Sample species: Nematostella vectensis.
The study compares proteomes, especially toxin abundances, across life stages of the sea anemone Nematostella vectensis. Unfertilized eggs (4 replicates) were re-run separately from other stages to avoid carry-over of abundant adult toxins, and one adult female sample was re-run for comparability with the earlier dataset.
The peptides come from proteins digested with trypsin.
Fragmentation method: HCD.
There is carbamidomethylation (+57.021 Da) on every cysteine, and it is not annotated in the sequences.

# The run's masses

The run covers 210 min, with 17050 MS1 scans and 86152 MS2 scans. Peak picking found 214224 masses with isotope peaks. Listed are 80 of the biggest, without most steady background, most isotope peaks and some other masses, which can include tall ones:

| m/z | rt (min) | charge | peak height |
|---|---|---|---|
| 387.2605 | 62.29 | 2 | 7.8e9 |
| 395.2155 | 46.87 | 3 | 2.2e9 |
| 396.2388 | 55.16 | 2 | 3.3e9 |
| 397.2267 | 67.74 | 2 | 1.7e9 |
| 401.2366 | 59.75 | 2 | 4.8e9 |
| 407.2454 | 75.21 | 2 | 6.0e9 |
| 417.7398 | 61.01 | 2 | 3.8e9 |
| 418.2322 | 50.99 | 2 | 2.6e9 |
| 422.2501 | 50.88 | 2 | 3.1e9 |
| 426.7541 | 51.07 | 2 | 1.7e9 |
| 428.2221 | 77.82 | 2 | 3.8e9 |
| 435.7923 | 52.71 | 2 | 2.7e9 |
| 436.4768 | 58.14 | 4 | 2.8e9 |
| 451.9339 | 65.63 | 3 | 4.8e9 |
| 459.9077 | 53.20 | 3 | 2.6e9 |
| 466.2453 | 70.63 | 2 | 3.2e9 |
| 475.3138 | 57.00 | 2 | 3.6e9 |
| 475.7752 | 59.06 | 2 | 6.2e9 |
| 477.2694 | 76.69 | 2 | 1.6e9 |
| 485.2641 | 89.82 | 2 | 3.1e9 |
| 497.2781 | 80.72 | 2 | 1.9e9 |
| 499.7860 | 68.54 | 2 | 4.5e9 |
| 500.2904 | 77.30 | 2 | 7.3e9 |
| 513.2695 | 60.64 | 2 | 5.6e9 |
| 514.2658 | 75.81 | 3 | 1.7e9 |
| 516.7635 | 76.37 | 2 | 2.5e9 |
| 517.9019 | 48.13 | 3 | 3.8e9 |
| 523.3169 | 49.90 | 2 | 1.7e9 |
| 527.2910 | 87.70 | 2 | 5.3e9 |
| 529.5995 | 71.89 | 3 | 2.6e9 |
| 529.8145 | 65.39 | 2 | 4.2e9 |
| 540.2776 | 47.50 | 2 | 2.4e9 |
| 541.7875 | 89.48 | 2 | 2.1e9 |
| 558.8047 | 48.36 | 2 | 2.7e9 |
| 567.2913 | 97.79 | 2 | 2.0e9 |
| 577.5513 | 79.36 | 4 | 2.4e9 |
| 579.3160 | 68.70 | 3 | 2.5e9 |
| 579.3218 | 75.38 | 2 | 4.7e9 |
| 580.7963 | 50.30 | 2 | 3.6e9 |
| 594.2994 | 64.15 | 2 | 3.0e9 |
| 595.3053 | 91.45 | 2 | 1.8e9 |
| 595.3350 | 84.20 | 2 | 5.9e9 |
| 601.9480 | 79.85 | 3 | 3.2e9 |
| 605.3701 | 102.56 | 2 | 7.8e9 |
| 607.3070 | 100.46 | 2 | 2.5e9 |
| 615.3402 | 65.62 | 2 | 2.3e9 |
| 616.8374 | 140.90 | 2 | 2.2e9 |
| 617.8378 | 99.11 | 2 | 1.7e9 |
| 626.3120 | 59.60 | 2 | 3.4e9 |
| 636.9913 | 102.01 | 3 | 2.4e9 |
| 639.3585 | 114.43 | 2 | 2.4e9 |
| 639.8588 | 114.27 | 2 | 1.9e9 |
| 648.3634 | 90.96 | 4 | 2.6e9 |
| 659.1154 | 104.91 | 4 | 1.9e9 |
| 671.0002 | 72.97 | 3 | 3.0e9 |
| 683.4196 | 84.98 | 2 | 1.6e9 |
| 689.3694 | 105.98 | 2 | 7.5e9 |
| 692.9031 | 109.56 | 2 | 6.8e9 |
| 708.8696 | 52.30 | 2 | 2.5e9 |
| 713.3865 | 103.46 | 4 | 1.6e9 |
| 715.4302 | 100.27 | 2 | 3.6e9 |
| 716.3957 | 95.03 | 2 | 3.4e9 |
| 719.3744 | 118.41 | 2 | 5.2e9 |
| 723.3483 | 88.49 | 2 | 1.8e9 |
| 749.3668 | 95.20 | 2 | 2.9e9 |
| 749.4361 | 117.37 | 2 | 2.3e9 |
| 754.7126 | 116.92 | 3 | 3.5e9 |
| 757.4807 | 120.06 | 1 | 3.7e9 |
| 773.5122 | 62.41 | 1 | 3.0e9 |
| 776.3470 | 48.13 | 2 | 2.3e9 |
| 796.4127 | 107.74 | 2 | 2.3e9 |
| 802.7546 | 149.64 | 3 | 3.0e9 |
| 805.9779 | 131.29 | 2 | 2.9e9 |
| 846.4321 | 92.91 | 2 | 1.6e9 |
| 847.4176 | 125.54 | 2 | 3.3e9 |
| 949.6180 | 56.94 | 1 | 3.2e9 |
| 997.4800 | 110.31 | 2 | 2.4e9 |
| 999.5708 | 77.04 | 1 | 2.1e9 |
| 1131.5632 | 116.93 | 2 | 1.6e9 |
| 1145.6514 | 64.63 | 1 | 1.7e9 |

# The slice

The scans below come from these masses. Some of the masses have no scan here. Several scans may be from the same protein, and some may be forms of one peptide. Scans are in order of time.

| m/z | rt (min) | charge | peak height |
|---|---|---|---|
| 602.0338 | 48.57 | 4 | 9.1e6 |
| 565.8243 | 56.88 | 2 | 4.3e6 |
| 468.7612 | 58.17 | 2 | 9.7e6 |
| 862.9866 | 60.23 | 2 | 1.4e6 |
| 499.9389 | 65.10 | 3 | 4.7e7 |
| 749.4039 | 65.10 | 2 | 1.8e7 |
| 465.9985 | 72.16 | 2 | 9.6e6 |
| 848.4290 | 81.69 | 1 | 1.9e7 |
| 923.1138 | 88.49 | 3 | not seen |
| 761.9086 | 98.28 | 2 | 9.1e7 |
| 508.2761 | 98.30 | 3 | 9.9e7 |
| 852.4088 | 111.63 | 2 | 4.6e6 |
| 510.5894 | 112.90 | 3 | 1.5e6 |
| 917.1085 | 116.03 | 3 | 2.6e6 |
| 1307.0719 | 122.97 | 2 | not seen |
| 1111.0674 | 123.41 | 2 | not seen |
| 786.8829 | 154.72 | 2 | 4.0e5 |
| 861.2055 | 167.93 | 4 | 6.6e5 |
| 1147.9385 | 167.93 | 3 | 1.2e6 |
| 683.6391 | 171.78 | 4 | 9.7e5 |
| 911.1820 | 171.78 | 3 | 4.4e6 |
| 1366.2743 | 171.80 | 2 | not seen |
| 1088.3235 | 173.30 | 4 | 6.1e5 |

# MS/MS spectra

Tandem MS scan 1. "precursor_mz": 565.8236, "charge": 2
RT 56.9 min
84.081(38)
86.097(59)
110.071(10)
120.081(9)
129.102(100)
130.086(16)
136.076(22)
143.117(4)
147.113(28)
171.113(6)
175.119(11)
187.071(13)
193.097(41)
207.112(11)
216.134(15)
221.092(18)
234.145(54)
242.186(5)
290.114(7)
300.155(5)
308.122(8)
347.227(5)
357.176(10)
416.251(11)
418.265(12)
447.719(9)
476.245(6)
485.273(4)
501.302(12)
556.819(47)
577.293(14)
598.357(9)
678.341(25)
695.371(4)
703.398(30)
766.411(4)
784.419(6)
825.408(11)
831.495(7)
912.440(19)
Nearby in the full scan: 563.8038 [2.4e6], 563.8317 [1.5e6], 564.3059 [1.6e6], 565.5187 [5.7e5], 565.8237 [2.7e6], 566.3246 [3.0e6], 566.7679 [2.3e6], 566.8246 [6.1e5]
Suggested sequence: EGLKGLDAISK (prob. 0.99)
Marked peaks: 84.081 immonium K-NH3, 86.097 immonium L/I, 129.102 y1-H2O, 130.086 y1-NH3, 143.117 int. GL-CO, 147.113 y1, 171.113 int. GL, 187.071 b2, 216.134 y2-H2O, 234.145 y2, 242.186 int. LK, 300.155 b3, 347.227 y3, 357.176 int. GLDA, 416.251 y8^2, 418.265 y4, 485.273 b5, 501.302 y10^2, 556.819 precursor-H2O^2, 598.357 b6, 695.371 b7-H2O, 703.398 y7, 766.411 b8-H2O, 784.419 b8, 831.495 y8
Probable co-eluting peptide: GYSFTTTAER (2+, m/z 566.77): 175.119 y1, 221.092 b2, 308.122 b3, 476.245 y4, 577.293 y5, 678.341 y6, 825.408 y7, 912.440 y8

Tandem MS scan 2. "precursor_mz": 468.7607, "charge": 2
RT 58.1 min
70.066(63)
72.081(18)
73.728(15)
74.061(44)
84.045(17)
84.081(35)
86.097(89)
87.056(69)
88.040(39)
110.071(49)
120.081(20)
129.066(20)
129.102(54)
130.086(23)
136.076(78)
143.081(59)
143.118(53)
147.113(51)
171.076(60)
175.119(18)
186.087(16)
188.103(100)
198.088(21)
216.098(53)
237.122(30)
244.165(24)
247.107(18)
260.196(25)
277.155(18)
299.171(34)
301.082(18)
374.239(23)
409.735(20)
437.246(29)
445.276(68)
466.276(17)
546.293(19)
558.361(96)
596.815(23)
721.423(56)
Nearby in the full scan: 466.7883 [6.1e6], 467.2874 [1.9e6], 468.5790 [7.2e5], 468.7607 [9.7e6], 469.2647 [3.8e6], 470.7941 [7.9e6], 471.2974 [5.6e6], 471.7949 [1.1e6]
Suggested sequence: NTYLANLK (prob. 0.99)
Marked peaks: 74.061 immonium T, 84.081 immonium K-NH3, 86.097 immonium L/I, 87.056 a1, 129.102 y1-H2O, 130.086 y1-NH3, 136.076 immonium Y, 147.113 y1, 186.087 int. AN, 188.103 a2, 198.088 b2-H2O, 216.098 b2, 260.196 y2, 277.155 int. YL, 299.171 int. LAN, 374.239 y3, 445.276 y4, 558.361 y5, 721.423 y6

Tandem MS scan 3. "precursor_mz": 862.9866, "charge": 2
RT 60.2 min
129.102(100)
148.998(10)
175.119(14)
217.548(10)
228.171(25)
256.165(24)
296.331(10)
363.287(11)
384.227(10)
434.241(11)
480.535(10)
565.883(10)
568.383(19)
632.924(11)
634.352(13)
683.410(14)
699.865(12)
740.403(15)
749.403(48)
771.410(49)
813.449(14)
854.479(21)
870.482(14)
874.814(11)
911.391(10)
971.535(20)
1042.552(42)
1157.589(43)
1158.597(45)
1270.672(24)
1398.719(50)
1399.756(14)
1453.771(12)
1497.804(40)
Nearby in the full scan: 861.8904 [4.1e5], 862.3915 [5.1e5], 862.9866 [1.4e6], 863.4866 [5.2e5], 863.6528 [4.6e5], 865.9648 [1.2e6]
Suggested sequence: VKVGALDATVHTVTASR (prob. 0.99)
Marked peaks: 175.119 y1, 228.171 b2, 434.241 y4, 568.383 b6, 634.352 y6, 683.410 b7, 699.865 y14^2, 740.403 y15-H2O^2, 749.403 y15^2, 771.410 y7, 813.449 y16^2, 854.479 precursor-NH3^2, 870.482 y8, 971.535 y9, 1042.552 y10, 1157.589 y11, 1158.597 y11+i, 1270.672 y12, 1398.719 y14, 1497.804 y15

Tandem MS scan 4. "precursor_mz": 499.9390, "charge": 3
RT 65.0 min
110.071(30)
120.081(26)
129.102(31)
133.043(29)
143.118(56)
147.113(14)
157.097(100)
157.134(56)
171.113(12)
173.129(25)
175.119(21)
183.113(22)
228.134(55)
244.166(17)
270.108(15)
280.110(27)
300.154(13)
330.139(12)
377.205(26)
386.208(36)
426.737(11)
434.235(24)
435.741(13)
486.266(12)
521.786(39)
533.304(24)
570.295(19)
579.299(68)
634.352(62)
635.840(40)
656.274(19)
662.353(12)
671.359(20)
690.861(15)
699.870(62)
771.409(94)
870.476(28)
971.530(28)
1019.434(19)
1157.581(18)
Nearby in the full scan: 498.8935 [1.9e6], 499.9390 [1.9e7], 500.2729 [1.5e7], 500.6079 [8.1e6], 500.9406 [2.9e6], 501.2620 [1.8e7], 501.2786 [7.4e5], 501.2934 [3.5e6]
Against scan 3, this peptide measures about 227.16 Da lighter. Recurring here: that scan's y1, y4, y6, y7, y8, y9, y11 and y14^2.
Suggested sequence: VGALDATVHTVTASR (prob. 0.99)
Marked peaks: 110.071 immonium H, 129.102 a2, 157.097 b2, 175.119 y1, 228.134 b3, 300.154 int. ALD, 377.205 y7-H2O^2, 386.208 y7^2, 426.737 y8-H2O^2, 434.235 y4, 435.741 y8^2, 486.266 y9^2, 521.786 y10^2, 533.304 y5, 570.295 y11-H2O^2, 579.299 y11^2, 634.352 y6, 635.840 y12^2, 662.353 b14^2, 671.359 y13^2, 690.861 y14-H2O^2, 699.870 y14^2, 771.409 y7, 870.476 y8, 971.530 y9, 1157.581 y11

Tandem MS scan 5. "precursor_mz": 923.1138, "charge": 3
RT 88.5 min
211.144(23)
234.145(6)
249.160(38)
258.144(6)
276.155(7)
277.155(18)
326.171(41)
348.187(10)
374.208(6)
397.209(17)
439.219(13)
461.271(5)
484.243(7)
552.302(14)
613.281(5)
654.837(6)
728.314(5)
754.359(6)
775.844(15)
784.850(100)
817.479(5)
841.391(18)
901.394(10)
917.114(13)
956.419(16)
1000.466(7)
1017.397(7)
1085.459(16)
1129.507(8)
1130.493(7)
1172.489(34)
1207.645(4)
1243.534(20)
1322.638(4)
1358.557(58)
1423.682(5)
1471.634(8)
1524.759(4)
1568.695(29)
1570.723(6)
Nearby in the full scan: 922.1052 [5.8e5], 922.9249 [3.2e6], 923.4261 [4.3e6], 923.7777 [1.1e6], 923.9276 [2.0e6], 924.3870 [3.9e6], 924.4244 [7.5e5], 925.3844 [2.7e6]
Suggested sequence: GGSGGNKEDVVELTDTNFEKEVLNSK with an M+1 precursor (prob. 0.65)
Marked peaks: 234.145 y2, 348.187 y3, 461.271 y4, 613.281 b13-NH3^2, 654.837 y11^2, 754.359 y13-NH3^2, 817.479 y7, 901.394 b10, 917.114 precursor-NH3^3, 1000.466 b11, 1129.507 b12, 1207.645 y10, 1423.682 y12, 1524.759 y13

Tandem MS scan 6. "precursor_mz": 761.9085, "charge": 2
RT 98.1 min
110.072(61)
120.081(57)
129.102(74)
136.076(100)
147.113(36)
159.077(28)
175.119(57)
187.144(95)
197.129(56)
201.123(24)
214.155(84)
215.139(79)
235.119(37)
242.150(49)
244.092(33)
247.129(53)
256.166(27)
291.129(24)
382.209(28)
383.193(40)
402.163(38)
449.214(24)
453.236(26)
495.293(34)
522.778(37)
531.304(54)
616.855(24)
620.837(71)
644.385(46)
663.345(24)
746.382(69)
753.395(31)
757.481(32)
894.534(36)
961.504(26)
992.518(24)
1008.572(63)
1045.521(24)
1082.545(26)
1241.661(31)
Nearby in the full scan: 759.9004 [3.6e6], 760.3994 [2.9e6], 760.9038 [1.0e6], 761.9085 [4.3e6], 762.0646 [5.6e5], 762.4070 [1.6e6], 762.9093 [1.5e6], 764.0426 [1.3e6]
Suggested sequence: SADQINHLIGWIR (prob. 0.99)
Marked peaks: 110.072 immonium H, 159.077 b2, 175.119 y1, 402.163 b4, 531.304 y4, 616.855 y10-NH3^2, 644.385 y5, 753.395 precursor-NH3^2, 894.534 y7, 992.518 b9, 1008.572 y8

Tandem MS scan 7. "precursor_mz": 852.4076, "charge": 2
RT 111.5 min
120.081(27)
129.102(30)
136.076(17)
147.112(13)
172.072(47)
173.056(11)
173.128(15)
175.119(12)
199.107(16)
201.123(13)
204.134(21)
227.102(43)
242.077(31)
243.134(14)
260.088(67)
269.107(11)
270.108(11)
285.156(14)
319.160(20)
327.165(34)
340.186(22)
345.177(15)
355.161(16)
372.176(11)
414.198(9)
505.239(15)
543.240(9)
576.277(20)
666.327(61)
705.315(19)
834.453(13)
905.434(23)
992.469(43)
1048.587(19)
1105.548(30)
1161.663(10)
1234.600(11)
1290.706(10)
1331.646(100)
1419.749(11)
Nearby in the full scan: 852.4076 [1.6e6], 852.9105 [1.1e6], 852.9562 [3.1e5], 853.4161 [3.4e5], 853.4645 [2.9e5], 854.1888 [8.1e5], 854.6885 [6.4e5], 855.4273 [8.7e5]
Suggested sequence: GDSLPELSSIEAWDGK (prob. 0.99)
Marked peaks: 129.102 y1-H2O, 147.112 y1, 173.056 b2, 173.128 int. SL-CO, 199.107 int. PE-CO, 201.123 int. SL, 204.134 y2, 227.102 int. PE, 242.077 b3-H2O, 243.134 int. EL, 260.088 b3, 319.160 y3, 340.186 int. LPE, 355.161 b4-H2O, 505.239 y4, 576.277 y5, 666.327 y12^2, 705.315 y6, 905.434 y8, 992.469 y9, 1105.548 y10, 1234.600 y11, 1331.646 y12

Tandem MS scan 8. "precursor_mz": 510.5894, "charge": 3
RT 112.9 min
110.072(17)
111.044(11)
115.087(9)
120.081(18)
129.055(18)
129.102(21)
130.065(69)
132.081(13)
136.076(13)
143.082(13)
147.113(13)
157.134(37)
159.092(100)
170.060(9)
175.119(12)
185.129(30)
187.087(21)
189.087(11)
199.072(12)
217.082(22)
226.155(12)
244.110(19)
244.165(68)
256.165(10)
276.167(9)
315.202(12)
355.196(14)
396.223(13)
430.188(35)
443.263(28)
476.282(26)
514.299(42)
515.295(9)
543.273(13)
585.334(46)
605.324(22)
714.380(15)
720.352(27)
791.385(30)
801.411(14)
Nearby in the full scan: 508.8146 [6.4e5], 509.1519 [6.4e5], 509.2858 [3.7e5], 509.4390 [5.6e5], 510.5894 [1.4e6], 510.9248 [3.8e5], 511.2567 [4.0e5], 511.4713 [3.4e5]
Suggested sequence: WGWLWSEAAAQPK (prob. 0.99)
Marked peaks: 115.087 int. AA-CO, 129.102 y1-H2O, 143.082 int. AA, 147.113 y1, 159.092 immonium W, 189.087 int. SE-CO, 199.072 int. SE-H2O, 217.082 int. SE, 226.155 y2-H2O, 244.110 b2, 244.165 y2, 355.196 y3-NH3, 430.188 b3, 443.263 y4, 514.299 y5, 543.273 b4, 585.334 y6, 714.380 y7, 801.411 y8

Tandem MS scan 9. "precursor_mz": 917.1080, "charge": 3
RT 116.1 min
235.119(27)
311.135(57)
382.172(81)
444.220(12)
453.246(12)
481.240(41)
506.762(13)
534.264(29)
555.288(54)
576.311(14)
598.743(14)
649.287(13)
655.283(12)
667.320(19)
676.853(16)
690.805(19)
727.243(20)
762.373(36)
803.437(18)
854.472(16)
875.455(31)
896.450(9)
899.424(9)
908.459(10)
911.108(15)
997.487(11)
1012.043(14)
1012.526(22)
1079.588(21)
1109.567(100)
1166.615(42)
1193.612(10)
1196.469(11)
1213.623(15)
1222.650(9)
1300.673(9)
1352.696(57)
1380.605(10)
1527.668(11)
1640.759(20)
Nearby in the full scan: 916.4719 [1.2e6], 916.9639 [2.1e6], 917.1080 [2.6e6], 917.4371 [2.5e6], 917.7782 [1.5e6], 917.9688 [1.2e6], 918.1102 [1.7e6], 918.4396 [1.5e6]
Suggested sequence: EGCNEHPICVIAFLPHILDSGASGR (prob. 0.90)
Marked peaks: 235.119 int. HP, 506.762 y10^2, 534.264 y6, 555.288 y11^2, 576.311 int. PHILD, 598.743 b10^2, 649.287 y7, 655.283 b11^2, 676.853 y13-NH3^2, 690.805 b12^2, 727.243 b6, 762.373 y8, 875.455 y9, 911.108 precursor-H2O^3, 1012.043 y19^2, 1012.526 y10, 1109.567 y11, 1193.612 y22-NH3^2, 1196.469 b10, 1222.650 y12, 1352.696 y13-NH3, 1380.605 b12, 1527.668 b13, 1640.759 b14

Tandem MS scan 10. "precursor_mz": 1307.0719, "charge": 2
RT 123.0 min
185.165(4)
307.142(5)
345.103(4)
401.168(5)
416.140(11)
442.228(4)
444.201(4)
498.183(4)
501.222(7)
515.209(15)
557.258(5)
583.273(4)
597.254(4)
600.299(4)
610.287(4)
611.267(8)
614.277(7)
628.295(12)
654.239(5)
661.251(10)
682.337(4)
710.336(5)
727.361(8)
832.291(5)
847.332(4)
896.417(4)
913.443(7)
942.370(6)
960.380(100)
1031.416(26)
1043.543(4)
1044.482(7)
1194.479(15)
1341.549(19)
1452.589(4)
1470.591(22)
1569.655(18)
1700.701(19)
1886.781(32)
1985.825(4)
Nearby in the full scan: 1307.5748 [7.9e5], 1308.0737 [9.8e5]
Suggested sequence: VINDDAVWMVEFYAP[Oxidation]WCGHCK (prob. 0.80) / VINDDAVWMVEFYAPW[Oxidation]CGHCK (prob. 0.15)
The fragments leave the site open.
Marked peaks (best match): 185.165 a2, 307.142 y2, 345.103 int. NDD, 401.168 int. DDAV, 416.140 int. NDDA, 442.228 b4, 444.201 y3, 501.222 y4, 557.258 b5, 600.299 a6, 610.287 b6-H2O, 611.267 b6-NH3, 628.295 b6, 661.251 y5, 710.336 b7-NH3, 727.361 b7, 847.332 y6, 896.417 b8-NH3, 913.443 b8, 960.380 y7, 1031.416 y8, 1044.482 b9, 1194.479 y9, 1341.549 y10, 1452.589 y11-H2O, 1470.591 y11, 1569.655 y12, 1700.701 y13, 1886.781 y14

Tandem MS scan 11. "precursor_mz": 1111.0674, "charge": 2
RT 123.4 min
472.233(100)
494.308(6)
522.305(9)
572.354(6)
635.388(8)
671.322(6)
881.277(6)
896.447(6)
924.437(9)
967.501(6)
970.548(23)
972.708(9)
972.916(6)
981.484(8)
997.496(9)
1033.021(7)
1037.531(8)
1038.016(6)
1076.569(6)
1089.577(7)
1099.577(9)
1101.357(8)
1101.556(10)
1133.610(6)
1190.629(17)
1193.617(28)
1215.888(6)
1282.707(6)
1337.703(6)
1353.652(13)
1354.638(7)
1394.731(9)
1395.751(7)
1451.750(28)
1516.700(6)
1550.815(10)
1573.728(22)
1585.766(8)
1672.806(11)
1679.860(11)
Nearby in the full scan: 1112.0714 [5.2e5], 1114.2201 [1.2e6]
Suggested sequence: LEEAVEVGGFGYPAMVAVNIR (prob. 0.90)
Marked peaks: 572.354 y5, 671.322 b6, 970.548 y9, 981.484 y19-NH3^2, 1133.610 y10, 1190.629 y11, 1337.703 y12, 1394.731 y13, 1451.750 y14, 1550.815 y15, 1679.860 y16

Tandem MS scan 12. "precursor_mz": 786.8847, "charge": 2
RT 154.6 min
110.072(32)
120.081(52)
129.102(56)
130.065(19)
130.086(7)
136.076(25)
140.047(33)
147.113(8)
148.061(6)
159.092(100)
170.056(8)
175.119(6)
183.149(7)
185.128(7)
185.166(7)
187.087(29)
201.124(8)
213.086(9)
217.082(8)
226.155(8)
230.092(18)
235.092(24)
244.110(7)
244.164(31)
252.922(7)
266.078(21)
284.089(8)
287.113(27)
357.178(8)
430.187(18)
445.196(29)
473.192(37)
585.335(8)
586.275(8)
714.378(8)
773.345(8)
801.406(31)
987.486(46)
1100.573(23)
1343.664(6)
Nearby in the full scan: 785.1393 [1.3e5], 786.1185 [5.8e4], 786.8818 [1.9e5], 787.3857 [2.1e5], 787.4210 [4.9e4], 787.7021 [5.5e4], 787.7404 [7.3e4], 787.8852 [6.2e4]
Against scan 8, the neutral mass is about 43.01 Da heavier. Recurring here: scan 8's y1, y2, y6, y7 and y8. Shifted by that mass: that scan's b2 to 287.113, b3 to 473.192, b4 to 586.275.
Suggested sequence: [Carbamyl]-WGWLWSEAAAQPK (prob. 0.90)
Marked peaks: 129.102 y1-H2O, 130.086 y1-NH3, 147.113 y1, 159.092 immonium W, 217.082 int. SE, 226.155 y2-H2O, 230.092 b1, 244.164 y2, 287.113 b2, 445.196 a3, 473.192 b3, 585.335 y6, 586.275 b4, 714.378 y7, 801.406 y8, 987.486 y9, 1100.573 y10, 1343.664 y12

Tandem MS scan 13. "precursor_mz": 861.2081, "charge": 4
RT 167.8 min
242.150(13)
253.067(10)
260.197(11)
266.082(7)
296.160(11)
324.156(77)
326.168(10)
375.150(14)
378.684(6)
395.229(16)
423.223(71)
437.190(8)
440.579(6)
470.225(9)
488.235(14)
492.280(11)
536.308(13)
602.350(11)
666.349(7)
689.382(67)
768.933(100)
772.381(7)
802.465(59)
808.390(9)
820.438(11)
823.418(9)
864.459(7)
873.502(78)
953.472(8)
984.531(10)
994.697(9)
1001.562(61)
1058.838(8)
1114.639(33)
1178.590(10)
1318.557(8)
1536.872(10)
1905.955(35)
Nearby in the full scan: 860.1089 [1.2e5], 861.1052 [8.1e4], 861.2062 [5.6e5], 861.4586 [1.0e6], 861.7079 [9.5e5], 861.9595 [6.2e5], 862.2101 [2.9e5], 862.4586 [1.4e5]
Suggested sequence: TASDIIQYALDKAADSIEPPEVIQAISNEVLK (prob. 0.90)
Marked peaks: 242.150 int. IQ, 260.197 y2, 324.156 int. EPP, 326.168 int. PEV, 375.150 b4, 423.223 int. PPEV, 470.225 b5-H2O, 488.235 b5, 492.280 y9-H2O^2, 536.308 int. PPEVI, 602.350 y5, 689.382 y6, 768.933 y14^2, 802.465 y7, 873.502 y8, 953.472 b18^2, 984.531 y9-NH3, 1001.562 y9, 1114.639 y10, 1536.872 y14, 1905.955 b18

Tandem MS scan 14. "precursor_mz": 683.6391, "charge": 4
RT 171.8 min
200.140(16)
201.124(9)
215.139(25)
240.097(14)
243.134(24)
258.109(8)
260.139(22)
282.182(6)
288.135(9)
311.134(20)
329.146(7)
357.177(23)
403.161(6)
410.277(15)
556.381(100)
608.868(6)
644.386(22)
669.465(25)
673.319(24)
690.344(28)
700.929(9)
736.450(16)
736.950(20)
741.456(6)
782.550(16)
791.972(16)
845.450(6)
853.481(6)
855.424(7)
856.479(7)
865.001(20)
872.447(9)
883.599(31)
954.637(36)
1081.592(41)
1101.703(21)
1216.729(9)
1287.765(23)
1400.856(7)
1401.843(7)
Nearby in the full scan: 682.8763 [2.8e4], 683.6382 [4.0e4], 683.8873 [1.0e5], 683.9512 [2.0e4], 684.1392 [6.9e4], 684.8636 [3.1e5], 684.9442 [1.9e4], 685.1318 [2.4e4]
Suggested sequence: IENIGYLSIEQALADFATLIPALKK (prob. 0.99)
Marked peaks: 201.124 int. LS, 215.139 a2, 240.097 int. EQ-H2O, 243.134 b2, 258.109 int. EQ, 282.182 int. IPA, 311.134 int. EQA-H2O, 329.146 int. EQA, 357.177 b3, 410.277 int. PALK, 556.381 y5, 608.868 y11^2, 644.386 y12^2, 669.465 y6, 673.319 b6-NH3, 690.344 b6, 700.929 y13^2, 736.450 y14^2, 736.950 y14^2+i, 782.550 y7, 856.479 y16-NH3^2, 865.001 y16^2, 872.447 b8-H2O, 883.599 y8, 954.637 y9, 1101.703 y10, 1216.729 y11, 1287.765 y12, 1400.856 y13

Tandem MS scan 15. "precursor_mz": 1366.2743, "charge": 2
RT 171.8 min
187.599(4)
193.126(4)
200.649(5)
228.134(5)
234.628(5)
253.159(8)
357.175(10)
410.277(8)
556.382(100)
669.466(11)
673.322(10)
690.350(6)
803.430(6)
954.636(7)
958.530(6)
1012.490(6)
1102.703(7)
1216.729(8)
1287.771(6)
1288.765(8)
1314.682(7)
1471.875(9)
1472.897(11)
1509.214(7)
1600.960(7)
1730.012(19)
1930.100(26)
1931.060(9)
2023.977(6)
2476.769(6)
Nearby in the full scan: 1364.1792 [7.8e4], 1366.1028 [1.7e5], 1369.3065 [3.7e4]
The same neutral mass as scan 14, at another charge and at about the same time. Recurring here: that scan's b3, b6, y5, y6, y9, y11 and y12.
Suggested sequence: IENIGYLSIEQALADFATLIPALKK (prob. 0.90)
Marked peaks: 228.134 int. NI, 357.175 b3, 410.277 int. PALK, 556.382 y5, 669.466 y6, 673.322 b6-NH3, 690.350 b6, 803.430 b7, 954.636 y9, 1216.729 y11, 1287.771 y12, 1288.765 y12+i

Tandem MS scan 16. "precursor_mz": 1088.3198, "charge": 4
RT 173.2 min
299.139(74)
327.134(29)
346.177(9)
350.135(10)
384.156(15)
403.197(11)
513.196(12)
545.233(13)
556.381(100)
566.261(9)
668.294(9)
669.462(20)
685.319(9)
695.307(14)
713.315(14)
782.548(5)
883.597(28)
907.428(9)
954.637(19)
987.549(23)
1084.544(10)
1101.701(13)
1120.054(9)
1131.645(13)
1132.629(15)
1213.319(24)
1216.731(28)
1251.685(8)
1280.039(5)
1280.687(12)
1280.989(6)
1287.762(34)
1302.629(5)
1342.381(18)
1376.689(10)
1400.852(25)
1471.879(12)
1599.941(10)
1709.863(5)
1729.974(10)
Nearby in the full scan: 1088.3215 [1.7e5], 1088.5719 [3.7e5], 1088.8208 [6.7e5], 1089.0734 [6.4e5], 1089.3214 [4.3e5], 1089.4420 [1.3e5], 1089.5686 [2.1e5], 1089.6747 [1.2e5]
Against scan 15, the neutral mass is about 1618.72 Da heavier. Shared peaks include that scan's y5, y6, y9, y11 and y12.
Suggested sequence: YYGESLPFGQDSFKIENIGYLSIEQALADFATLIPALKK (prob. 0.90)
Marked peaks: 299.139 a2, 327.134 b2, 350.135 int. YGE, 384.156 b3, 513.196 b4, 545.233 int. PFGQD, 556.381 y5, 669.462 y6, 685.319 a6, 695.307 b6-H2O, 713.315 b6, 782.548 y7, 883.597 y8, 954.637 y9, 1101.701 y10, 1131.645 y21^2, 1213.319 y33^3, 1216.731 y11, 1280.039 y35^3, 1287.762 y12, 1302.629 b23-H2O^2, 1400.852 y13, 1471.879 y14, 1599.941 y15

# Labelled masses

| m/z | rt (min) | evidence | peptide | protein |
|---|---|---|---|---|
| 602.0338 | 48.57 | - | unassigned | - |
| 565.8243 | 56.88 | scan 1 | EGLKGLDAISK | Dipeptidyl peptidase 2 (A7RK54) |
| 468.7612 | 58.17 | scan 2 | NTYLANLK | protein disulfide-isomerase (A7SGL1) |
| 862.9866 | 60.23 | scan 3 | VKVGALDATVHTVTASR | protein disulfide-isomerase (A7SGL1) |
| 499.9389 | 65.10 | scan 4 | VGALDATVHTVTASR | protein disulfide-isomerase (A7SGL1) |
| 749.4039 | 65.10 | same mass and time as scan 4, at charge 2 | VGALDATVHTVTASR | protein disulfide-isomerase (A7SGL1) |
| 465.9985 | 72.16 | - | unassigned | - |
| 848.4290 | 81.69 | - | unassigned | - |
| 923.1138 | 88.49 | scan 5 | GGSGGNKEDVVELTDTNFEKEVLNSK with an M+1 precursor (uncertain) | protein disulfide-isomerase (A7SGL1), if the peptide is right |
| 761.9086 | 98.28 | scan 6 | SADQINHLIGWIR | Dipeptidyl peptidase 2 (A7RK54) |
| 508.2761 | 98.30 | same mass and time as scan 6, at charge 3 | SADQINHLIGWIR | Dipeptidyl peptidase 2 (A7RK54) |
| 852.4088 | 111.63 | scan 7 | GDSLPELSSIEAWDGK | protein disulfide-isomerase (A7SGL1) |
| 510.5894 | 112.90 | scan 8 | WGWLWSEAAAQPK | protein disulfide-isomerase (A7SGL1) |
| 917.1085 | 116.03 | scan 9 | EGCNEHPICVIAFLPHILDSGASGR | protein disulfide-isomerase (A7SGL1) |
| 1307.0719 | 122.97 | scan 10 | VINDDAVWMVEFYAP[Oxidation]WCGHCK (site uncertain) | protein disulfide-isomerase (A7SGL1) |
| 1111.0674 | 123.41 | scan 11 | LEEAVEVGGFGYPAMVAVNIR | protein disulfide-isomerase (A7SGL1) |
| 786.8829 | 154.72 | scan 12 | [Carbamyl]-WGWLWSEAAAQPK | protein disulfide-isomerase (A7SGL1) |
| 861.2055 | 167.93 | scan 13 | TASDIIQYALDKAADSIEPPEVIQAISNEVLK | protein disulfide-isomerase (A7SGL1) |
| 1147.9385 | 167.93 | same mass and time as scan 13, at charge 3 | TASDIIQYALDKAADSIEPPEVIQAISNEVLK | protein disulfide-isomerase (A7SGL1) |
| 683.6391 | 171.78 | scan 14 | IENIGYLSIEQALADFATLIPALKK | Dipeptidyl peptidase 2 (A7RK54) |
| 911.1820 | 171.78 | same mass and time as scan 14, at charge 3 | IENIGYLSIEQALADFATLIPALKK | Dipeptidyl peptidase 2 (A7RK54) |
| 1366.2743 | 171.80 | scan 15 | IENIGYLSIEQALADFATLIPALKK | Dipeptidyl peptidase 2 (A7RK54) |
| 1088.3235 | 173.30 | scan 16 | YYGESLPFGQDSFKIENIGYLSIEQALADFATLIPALKK | Dipeptidyl peptidase 2 (A7RK54) |

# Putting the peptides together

- Scans 1, 6, 14, 15 and 16: 4 peptides of Dipeptidyl peptidase 2 (NEMVEDRAFT_v1g84126, A7RK54). These scans cover residues 78-116, 202-212 and 222-234 of its 446 residues.
- Scans 2, 3, 4, 7, 8, 9, 10, 11, 12 and 13: 9 peptides of protein disulfide-isomerase (NEMVEDRAFT_v1g117546, A7SGL1). These scans cover residues 26-46, 199-215, 245-309, 320-353 and 388-403 of its 431 residues. Scan 5 may belong here too.